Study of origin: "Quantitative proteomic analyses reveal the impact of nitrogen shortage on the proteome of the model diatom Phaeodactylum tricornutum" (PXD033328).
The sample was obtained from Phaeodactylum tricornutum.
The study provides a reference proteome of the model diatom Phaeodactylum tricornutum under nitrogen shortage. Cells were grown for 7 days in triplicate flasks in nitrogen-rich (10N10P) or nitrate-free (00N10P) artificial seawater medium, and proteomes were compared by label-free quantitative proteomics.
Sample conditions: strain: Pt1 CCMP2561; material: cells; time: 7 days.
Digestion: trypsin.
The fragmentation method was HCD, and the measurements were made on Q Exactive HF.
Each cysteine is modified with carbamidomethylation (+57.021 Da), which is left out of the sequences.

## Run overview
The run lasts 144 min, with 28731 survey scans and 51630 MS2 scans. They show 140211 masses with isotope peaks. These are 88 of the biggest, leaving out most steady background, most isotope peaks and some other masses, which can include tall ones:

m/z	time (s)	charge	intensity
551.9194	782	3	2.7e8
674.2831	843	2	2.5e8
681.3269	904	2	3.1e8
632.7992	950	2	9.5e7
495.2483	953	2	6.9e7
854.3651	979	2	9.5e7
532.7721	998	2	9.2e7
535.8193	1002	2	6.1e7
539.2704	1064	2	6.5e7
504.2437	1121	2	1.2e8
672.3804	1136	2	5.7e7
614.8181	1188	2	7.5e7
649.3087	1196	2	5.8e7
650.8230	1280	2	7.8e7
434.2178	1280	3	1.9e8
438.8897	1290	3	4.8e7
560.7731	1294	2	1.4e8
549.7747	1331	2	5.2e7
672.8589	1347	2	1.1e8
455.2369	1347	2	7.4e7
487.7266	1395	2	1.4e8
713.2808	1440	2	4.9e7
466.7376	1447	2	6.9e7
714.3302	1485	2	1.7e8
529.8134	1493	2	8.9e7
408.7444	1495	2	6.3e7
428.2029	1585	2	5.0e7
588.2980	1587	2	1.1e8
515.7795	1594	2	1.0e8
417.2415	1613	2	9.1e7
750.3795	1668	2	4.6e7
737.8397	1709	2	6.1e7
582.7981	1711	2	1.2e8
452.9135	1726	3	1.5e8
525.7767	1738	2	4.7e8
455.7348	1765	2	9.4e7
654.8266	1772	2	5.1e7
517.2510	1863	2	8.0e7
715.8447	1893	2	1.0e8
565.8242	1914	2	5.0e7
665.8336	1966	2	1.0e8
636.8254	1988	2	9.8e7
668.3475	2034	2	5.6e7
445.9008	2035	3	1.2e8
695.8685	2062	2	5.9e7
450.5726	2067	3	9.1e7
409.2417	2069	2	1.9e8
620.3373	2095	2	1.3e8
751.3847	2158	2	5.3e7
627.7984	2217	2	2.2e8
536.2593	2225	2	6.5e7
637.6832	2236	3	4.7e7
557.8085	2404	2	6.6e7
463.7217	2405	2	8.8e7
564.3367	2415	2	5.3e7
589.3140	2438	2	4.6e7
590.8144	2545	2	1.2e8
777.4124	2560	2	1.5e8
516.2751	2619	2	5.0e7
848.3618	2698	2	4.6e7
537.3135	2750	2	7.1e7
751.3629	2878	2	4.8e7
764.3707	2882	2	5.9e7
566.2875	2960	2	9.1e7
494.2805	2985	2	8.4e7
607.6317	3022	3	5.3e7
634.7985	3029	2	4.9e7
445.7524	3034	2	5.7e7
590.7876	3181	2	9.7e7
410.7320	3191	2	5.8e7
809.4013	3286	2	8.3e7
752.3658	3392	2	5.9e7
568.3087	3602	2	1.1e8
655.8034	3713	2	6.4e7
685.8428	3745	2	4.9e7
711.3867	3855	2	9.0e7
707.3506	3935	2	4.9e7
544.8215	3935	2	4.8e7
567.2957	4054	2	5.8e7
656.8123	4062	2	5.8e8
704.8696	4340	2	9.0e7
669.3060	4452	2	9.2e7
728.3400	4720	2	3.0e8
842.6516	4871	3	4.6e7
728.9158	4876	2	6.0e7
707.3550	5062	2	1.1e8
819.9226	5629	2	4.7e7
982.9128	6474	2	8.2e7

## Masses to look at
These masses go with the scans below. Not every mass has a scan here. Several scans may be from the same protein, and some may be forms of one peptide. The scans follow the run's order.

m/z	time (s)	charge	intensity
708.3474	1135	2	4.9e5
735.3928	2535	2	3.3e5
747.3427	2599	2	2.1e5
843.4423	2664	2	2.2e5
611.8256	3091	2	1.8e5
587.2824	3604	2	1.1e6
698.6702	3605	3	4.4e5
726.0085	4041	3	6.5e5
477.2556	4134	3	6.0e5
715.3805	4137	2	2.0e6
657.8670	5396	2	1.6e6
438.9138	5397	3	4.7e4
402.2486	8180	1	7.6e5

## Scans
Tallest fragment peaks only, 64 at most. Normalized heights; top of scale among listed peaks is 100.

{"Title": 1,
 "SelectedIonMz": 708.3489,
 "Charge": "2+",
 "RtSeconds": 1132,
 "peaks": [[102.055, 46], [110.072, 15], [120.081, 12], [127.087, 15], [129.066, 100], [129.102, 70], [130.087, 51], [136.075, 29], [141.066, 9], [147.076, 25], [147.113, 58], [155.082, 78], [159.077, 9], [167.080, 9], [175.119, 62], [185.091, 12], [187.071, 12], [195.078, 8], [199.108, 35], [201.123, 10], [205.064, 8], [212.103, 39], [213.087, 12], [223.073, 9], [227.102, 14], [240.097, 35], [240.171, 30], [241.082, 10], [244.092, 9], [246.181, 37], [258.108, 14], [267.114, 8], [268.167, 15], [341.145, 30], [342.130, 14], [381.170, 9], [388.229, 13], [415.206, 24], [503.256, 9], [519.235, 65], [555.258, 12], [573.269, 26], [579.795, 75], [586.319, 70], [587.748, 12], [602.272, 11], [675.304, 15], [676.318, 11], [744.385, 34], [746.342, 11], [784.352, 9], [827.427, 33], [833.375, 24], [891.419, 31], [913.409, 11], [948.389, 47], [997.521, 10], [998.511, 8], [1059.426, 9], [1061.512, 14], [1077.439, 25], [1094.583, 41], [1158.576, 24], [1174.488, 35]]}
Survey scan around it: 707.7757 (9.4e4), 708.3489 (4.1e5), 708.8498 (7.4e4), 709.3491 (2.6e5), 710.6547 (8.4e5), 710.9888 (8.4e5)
Explained peaks:
- y11++, 579.795
- y5, 586.319
- y1-H2O, 129.102
- y1, 147.113
- y1-NH3, 130.087
- a1, 102.055
- y11-CH4SO, 1094.583
- y2, 246.181
- b2-H2O, 240.097
- y7, 744.385
- y8-CH4SO, 827.427
- y8, 891.419
- internal PNE, 341.145
- internal PGIM[Oxidation]GT, 573.269
- y11, 1158.576
- internal PGI, 268.167
- b2, 258.108
- y10, 1061.512
- b2-NH3, 241.082
Possible sequences:
1. EQPGIM[Oxidation]GTPNEVK: 0.99
From: Uncharacterized protein (PTTT1_LOCUS7803, A0A8J9S126)
Looks chimeric with: GALPEDSAGDDNVR, charge 2, m/z 708.32; its peaks: b2 129.066, y1 175.119, y3 388.229, y4 503.256, y6 675.304, y7 746.342, y8 833.375, y10 1077.439, y11 1174.488

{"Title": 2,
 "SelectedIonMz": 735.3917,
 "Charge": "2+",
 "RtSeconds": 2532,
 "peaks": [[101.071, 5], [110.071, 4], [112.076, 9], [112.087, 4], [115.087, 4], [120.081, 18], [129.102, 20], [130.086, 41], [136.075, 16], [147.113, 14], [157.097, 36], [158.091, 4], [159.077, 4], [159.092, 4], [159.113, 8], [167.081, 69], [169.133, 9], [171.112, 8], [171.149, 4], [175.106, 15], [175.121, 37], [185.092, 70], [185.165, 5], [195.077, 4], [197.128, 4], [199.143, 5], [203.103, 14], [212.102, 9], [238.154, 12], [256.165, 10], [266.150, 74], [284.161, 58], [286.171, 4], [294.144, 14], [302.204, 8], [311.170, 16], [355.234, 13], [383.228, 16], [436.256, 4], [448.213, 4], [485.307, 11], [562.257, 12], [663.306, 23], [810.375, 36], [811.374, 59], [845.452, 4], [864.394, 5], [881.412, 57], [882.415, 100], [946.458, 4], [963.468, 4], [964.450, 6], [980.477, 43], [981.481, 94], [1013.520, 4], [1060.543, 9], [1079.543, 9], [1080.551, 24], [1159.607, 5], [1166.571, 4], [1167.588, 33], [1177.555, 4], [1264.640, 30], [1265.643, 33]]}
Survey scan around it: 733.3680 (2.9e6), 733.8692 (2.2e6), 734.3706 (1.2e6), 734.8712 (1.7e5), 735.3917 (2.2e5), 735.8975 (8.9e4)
Explained peaks:
- y1-NH3, 130.086
- y1-H2O, 129.102
- b3, 311.170
- y1, 147.113
- b3-NH3, 294.144
- y5, 485.307
- b2, 212.102
- y10, 1060.543
- Q immonium, 101.071
- y11, 1159.607
- y8, 845.452
- b2-NH3, 195.077
Possible sequences:
1. NPVVSQSCLGPALK: 0.90
From: Uncharacterized protein (PTTT1_LOCUS7803, A0A8J9S126)

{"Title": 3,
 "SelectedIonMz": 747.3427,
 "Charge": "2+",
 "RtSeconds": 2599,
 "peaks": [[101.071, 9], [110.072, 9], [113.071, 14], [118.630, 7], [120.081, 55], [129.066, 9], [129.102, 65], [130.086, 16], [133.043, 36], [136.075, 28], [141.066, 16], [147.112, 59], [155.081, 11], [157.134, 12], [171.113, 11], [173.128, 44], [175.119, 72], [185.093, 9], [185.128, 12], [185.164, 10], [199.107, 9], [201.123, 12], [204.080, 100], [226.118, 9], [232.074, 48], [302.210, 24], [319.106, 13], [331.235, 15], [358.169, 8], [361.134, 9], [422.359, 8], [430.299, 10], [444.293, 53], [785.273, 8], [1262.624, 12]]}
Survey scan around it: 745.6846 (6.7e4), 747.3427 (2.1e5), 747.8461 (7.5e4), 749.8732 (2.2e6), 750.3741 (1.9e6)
Explained peaks:
- a2, 204.080
- y1-H2O, 129.102
- y1, 147.112
- b2, 232.074
- a1, 133.043
- y1-NH3, 130.086
- y3, 331.235
- b3, 319.106
- y12, 1262.624
- y4, 430.299
- internal ASSD, 361.134
Possible sequences:
1. CASSDDDEALVALK: 0.90
From: ABC transporter domain-containing protein (PHATRDRAFT_27838, B7G0T6)

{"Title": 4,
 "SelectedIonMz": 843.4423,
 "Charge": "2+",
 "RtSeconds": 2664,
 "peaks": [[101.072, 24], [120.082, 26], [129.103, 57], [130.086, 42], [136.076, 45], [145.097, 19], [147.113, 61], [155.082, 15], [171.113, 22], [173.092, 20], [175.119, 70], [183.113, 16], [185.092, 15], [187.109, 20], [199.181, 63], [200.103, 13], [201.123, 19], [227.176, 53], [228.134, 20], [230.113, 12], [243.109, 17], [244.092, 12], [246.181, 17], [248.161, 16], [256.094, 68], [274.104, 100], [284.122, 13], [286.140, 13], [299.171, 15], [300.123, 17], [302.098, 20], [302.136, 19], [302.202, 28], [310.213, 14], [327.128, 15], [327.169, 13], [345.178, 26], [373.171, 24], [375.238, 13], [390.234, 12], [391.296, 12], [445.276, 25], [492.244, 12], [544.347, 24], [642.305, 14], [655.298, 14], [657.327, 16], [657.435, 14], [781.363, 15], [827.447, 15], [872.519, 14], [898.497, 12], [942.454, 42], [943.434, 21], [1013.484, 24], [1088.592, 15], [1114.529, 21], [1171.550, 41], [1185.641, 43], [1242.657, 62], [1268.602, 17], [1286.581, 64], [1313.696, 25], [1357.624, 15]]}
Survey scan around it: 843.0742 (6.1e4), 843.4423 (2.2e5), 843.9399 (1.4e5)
Explained peaks:
- b3, 274.104
- b3-H2O, 256.094
- y12, 1242.657
- y1, 147.113
- y1-H2O, 129.103
- y11, 1185.641
- y1-NH3, 130.086
- a4, 345.178
- y4, 445.276
- y13, 1313.696
- Q immonium, 101.072
- b4, 373.171
- y5, 544.347
- internal VAG, 228.134
- internal SDV, 302.136
- y2, 246.181
- internal VAQ, 299.171
- y10, 1088.592
- y6, 657.435
- internal PSESQL, 642.305
- y8, 872.519
- internal DVA, 286.140
- internal SDV-H2O, 284.122
Possible sequences:
1. ASDVAGPSESQLVAQVK: 0.99
From: PPIase cyclophilin-type domain-containing protein (PTTT1_LOCUS42524, A0A8J9SEL2)

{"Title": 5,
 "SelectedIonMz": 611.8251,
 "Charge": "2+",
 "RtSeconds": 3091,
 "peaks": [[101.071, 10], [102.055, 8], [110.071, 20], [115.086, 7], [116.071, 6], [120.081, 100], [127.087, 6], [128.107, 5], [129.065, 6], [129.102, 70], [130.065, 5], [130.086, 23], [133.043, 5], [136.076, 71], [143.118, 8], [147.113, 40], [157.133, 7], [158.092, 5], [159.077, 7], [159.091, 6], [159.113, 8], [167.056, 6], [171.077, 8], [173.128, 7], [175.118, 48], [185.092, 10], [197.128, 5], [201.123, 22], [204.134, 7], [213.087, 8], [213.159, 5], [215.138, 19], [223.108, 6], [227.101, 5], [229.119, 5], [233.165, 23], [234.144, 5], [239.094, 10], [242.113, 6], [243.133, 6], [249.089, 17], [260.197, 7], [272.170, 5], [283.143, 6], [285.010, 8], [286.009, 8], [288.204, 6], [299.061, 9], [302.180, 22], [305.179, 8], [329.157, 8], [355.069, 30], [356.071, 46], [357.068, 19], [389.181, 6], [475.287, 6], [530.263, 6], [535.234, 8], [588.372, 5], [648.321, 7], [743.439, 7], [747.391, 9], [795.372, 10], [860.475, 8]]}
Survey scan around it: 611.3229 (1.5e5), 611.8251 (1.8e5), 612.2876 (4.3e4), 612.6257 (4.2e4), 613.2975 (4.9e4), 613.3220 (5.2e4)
Explained peaks:
- y1-H2O, 129.102
- y1, 147.113
- y1-NH3, 130.086
- b2, 249.089
- b2-CH4SO, 185.092
- y7, 747.391
- y3, 305.179
- y8, 860.475
- y5, 535.234
- y2, 204.134
- y6, 648.321
Possible sequences:
1. M[Oxidation]TILVLDDTGK at M+1: 0.90
From: PPIase cyclophilin-type domain-containing protein (PTTT1_LOCUS42524, A0A8J9SEL2)

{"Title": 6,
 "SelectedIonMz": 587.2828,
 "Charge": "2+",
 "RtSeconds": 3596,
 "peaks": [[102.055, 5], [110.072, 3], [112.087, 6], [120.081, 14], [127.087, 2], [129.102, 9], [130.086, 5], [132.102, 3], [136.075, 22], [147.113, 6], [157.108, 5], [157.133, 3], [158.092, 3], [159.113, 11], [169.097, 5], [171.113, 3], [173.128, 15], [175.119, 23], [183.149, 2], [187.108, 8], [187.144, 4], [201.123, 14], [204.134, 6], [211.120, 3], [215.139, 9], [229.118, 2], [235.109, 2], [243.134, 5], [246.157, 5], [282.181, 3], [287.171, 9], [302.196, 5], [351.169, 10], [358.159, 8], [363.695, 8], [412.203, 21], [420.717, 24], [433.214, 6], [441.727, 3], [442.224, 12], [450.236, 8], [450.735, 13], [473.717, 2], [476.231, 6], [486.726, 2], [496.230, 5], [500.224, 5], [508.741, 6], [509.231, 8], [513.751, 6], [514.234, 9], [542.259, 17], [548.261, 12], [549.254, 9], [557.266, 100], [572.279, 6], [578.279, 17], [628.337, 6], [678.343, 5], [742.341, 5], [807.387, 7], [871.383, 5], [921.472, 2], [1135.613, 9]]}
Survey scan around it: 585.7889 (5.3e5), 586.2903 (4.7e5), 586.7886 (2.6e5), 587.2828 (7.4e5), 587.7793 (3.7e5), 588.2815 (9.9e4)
Explained peaks:
- y1, 175.119
- p-H2O++, 578.279
- R-NH3 immonium, 112.087
- b7, 742.341
- E immonium, 102.055
- b8, 871.383
- y2, 246.157
- y1-H2O, 157.108
- y1-NH3, 158.092
- y9++, 473.717
Possible sequences:
1. [Carbamyl]-AIQQGNSEGAR: 0.40
From: Uncharacterized protein (PHATRDRAFT_11901, B7FXI3), if the peptide is right

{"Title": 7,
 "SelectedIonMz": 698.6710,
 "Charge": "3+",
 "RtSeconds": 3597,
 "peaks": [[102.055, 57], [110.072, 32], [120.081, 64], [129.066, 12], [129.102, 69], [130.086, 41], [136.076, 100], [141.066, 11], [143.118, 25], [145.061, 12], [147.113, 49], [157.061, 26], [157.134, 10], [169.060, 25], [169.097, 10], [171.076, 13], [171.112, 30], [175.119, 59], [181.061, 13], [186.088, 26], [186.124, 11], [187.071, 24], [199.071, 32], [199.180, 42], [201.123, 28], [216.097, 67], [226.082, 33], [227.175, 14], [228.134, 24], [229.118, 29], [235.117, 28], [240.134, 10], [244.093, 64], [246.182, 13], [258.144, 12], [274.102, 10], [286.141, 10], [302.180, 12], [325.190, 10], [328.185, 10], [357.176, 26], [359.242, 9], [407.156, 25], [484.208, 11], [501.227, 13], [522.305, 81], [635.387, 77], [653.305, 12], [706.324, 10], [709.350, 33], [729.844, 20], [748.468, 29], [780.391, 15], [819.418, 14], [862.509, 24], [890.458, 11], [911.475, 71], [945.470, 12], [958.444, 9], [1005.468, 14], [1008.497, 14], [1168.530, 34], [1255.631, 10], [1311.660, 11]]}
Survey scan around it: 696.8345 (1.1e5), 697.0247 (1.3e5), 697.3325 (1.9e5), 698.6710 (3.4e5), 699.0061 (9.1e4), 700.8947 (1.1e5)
Explained peaks:
- Y immonium, 136.076
- y1-H2O, 129.102
- a2, 216.097
- F immonium, 120.081
- b2, 244.093
- E immonium, 102.055
- y1, 147.113
- y1-NH3, 130.086
- y6, 709.350
- b2-H2O, 226.082
- H immonium, 110.072
- b3, 407.156
- y7, 780.391
- y9, 1008.497
- y2, 246.182
- internal PHGFVD, 653.305
- y12, 1311.660
- internal VDL, 328.185
- internal AAP, 240.134
Possible sequences:
1. NEYAAPHGFVDLATCTTVK: 0.90
From: PH domain-containing protein (PTTT1_LOCUS48898, A0A8J9TEW4)

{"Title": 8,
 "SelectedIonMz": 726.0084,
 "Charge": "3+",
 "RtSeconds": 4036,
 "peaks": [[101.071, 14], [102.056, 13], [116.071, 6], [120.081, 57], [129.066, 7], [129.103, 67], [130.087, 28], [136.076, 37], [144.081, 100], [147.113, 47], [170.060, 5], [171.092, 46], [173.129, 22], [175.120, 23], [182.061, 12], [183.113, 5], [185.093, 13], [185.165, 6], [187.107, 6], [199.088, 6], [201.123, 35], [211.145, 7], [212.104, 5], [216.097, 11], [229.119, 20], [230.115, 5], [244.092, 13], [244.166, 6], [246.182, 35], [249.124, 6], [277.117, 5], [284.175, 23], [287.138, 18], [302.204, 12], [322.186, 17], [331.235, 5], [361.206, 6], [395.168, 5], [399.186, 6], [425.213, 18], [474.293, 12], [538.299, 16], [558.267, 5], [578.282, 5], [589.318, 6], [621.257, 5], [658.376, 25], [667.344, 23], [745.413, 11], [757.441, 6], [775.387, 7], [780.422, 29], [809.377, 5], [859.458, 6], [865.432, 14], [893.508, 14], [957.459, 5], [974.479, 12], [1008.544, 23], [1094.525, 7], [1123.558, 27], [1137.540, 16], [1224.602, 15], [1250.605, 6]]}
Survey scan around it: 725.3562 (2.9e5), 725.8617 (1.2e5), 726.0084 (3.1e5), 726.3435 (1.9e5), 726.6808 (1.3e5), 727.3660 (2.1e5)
Explained peaks:
- y1-H2O, 129.103
- F immonium, 120.081
- y1, 147.113
- b2, 201.123
- y2, 246.182
- y1-NH3, 130.087
- a2, 173.129
- Q immonium, 101.071
- y7, 865.432
- E immonium, 102.056
- y4, 474.293
- y10, 1250.605
- y5, 589.318
- y3, 361.206
- b2-H2O, 183.113
Possible sequences:
1. LSSTM[Oxidation]DKFEQQFEDLDVK: 0.90
From: Uncharacterized protein (PHATRDRAFT_11901, B7FXI3)

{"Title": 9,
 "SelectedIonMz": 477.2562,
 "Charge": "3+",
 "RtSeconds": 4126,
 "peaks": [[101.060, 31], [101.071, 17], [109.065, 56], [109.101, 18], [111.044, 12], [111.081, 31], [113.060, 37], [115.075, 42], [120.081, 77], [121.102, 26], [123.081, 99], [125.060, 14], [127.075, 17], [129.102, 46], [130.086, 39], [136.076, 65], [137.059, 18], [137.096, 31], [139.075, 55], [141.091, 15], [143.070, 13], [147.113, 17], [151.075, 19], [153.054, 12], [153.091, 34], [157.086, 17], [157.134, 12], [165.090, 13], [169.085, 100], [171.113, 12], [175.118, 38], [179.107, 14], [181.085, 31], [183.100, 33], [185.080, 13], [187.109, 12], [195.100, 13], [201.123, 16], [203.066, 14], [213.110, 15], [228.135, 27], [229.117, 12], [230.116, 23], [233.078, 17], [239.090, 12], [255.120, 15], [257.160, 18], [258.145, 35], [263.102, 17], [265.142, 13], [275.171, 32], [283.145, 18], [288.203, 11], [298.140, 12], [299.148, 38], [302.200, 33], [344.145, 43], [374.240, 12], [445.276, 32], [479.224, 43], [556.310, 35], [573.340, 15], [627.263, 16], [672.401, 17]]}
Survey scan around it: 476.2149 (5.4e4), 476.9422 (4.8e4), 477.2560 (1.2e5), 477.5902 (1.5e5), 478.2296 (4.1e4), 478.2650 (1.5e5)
Explained peaks:
- y1-H2O, 129.102
- b3, 344.145
- y1-NH3, 130.086
- y5-NH3, 556.310
- y2-NH3, 258.145
- y2, 275.171
- y4, 445.276
- y2-H2O, 257.160
- y6, 672.401
- y1, 147.113
- Q immonium, 101.071
- b6-H2O, 627.263
- a2, 201.123
- y5, 573.340
- y3-NH3++, 179.107
- b2, 229.117
- y3, 374.240
Possible sequences:
1. LDDVDSIVQAVQK: 0.99
From: ABC transporter domain-containing protein (PHATRDRAFT_27838, B7G0T6)

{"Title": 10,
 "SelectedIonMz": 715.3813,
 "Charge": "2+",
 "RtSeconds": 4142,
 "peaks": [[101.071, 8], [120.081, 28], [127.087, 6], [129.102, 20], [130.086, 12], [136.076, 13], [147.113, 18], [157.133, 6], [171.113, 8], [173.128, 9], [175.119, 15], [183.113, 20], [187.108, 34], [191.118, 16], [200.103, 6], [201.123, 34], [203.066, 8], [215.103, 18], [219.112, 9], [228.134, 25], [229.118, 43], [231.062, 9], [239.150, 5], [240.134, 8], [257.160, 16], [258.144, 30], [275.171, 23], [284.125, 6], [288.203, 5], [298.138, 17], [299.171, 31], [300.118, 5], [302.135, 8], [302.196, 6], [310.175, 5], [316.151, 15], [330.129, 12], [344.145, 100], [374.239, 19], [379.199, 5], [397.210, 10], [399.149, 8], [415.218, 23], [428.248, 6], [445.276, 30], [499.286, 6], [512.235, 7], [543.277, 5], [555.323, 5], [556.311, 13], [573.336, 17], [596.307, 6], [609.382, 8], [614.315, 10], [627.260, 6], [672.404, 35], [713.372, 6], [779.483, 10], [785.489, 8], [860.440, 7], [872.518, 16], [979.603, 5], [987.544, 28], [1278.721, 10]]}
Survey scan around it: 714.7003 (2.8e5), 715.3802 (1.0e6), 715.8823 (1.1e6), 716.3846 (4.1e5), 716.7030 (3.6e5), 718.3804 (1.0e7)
The same neutral mass as scan 9, at another charge and at about the same time. The peaks in common include that scan's b2, b3, y1, y2, y3, y4, y5 and y6.
Explained peaks:
- b3, 344.145
- b2, 229.118
- y6, 672.404
- internal DV-CO, 187.108
- a2, 201.123
- internal VQA, 299.171
- y2-NH3, 258.144
- y4, 445.276
- y9, 987.544
- internal VQ, 228.134
- y2, 275.171
- internal VDSI, 415.218
- y1-H2O, 129.102
- y3, 374.239
- internal DV, 215.103
- y1, 147.113
- y5, 573.336
- y2-H2O, 257.160
- y8, 872.518
- a3, 316.151
- y5-NH3, 556.311
- y1-NH3, 130.086
- internal DDV, 330.129
- internal DD, 231.062
- internal DS, 203.066
- internal VDS, 302.135
- internal AV, 171.113
- y7, 785.489
- Q immonium, 101.071
- internal VDS-H2O, 284.125
- internal QA, 200.103
- y4-NH3, 428.248
- b6-H2O, 627.260
Possible sequences:
1. LDDVDSIVQAVQK: 0.99
From: ABC transporter domain-containing protein (PHATRDRAFT_27838, B7G0T6)

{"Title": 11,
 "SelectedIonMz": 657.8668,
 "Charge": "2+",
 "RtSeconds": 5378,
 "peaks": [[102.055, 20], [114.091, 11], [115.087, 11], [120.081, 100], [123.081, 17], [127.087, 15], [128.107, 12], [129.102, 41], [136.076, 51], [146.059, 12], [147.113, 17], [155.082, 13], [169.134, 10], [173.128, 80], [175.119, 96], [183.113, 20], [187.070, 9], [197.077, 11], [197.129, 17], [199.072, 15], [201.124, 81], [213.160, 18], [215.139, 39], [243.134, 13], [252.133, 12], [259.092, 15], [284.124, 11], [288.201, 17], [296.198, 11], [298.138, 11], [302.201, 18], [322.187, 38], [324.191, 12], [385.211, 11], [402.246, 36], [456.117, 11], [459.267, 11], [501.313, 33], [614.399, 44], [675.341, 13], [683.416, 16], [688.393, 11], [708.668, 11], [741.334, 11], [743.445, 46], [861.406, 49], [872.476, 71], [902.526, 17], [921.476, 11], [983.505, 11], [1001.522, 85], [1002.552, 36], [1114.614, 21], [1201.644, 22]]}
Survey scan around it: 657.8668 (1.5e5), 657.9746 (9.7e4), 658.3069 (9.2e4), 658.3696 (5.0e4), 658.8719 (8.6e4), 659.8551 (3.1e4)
Explained peaks:
- y1, 175.119
- y8, 1001.522
- b2, 201.124
- a2, 173.128
- y7, 872.476
- y6, 743.445
- y5, 614.399
- internal LE-CO, 215.139
- y3, 402.246
- y4, 501.313
- y10, 1201.644
- y9, 1114.614
- E immonium, 102.055
- b2-H2O, 183.113
- internal LV, 213.160
- y2, 288.201
- internal EE, 259.092
- internal LE, 243.134
- b3-H2O, 296.198
- y8-H2O, 983.505
Possible sequences:
1. ISLEEELVNLR: 0.99
From: Uncharacterized protein (PHATRDRAFT_11901, B7FXI3)

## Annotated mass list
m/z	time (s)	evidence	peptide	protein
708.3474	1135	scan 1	EQPGIM[Oxidation]GTPNEVK	Uncharacterized protein (A0A8J9S126)
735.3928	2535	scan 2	NPVVSQSCLGPALK	Uncharacterized protein (A0A8J9S126)
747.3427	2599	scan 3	CASSDDDEALVALK	ABC transporter domain-containing protein (B7G0T6)
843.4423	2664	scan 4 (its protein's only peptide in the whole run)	ASDVAGPSESQLVAQVK	PPIase cyclophilin-type domain-containing protein (A0A8J9SEL2) (rests on one peptide)
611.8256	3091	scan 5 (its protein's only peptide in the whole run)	M[Oxidation]TILVLDDTGK at M+1	PPIase cyclophilin-type domain-containing protein (A0A8J9SEL2) (rests on one peptide)
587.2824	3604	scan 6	[Carbamyl]-AIQQGNSEGAR (only a guess)	Uncharacterized protein (B7FXI3), if the peptide is right
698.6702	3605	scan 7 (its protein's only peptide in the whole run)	NEYAAPHGFVDLATCTTVK	PH domain-containing protein (A0A8J9TEW4) (rests on one peptide)
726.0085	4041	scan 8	LSSTM[Oxidation]DKFEQQFEDLDVK	Uncharacterized protein (B7FXI3)
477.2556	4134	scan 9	LDDVDSIVQAVQK	ABC transporter domain-containing protein (B7G0T6)
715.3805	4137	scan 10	LDDVDSIVQAVQK	ABC transporter domain-containing protein (B7G0T6)
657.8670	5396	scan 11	ISLEEELVNLR	Uncharacterized protein (B7FXI3)
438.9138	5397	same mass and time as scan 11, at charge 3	ISLEEELVNLR	Uncharacterized protein (B7FXI3)
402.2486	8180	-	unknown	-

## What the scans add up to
- Scans 1 and 2: 2 peptides of Uncharacterized protein (PTTT1_LOCUS7803, A0A8J9S126). These scans cover residues 236-249 and 281-293 of its 680 residues.
- Scans 3, 9 and 10: 2 peptides of ABC transporter domain-containing protein (PHATRDRAFT_27838, B7G0T6). These scans cover residues 12-24 and 43-56 of its 1040 residues.
- Scans 4 and 5: 2 peptides of PPIase cyclophilin-type domain-containing protein (PTTT1_LOCUS42524, A0A8J9SEL2). These scans cover residues 56-72 and 284-294 of its 305 residues.
- Scans 8 and 11: 2 peptides of Uncharacterized protein (PHATRDRAFT_11901, B7FXI3). These scans cover residues 5-15 and 114-131 of its 168 residues. Scan 6 may belong here too.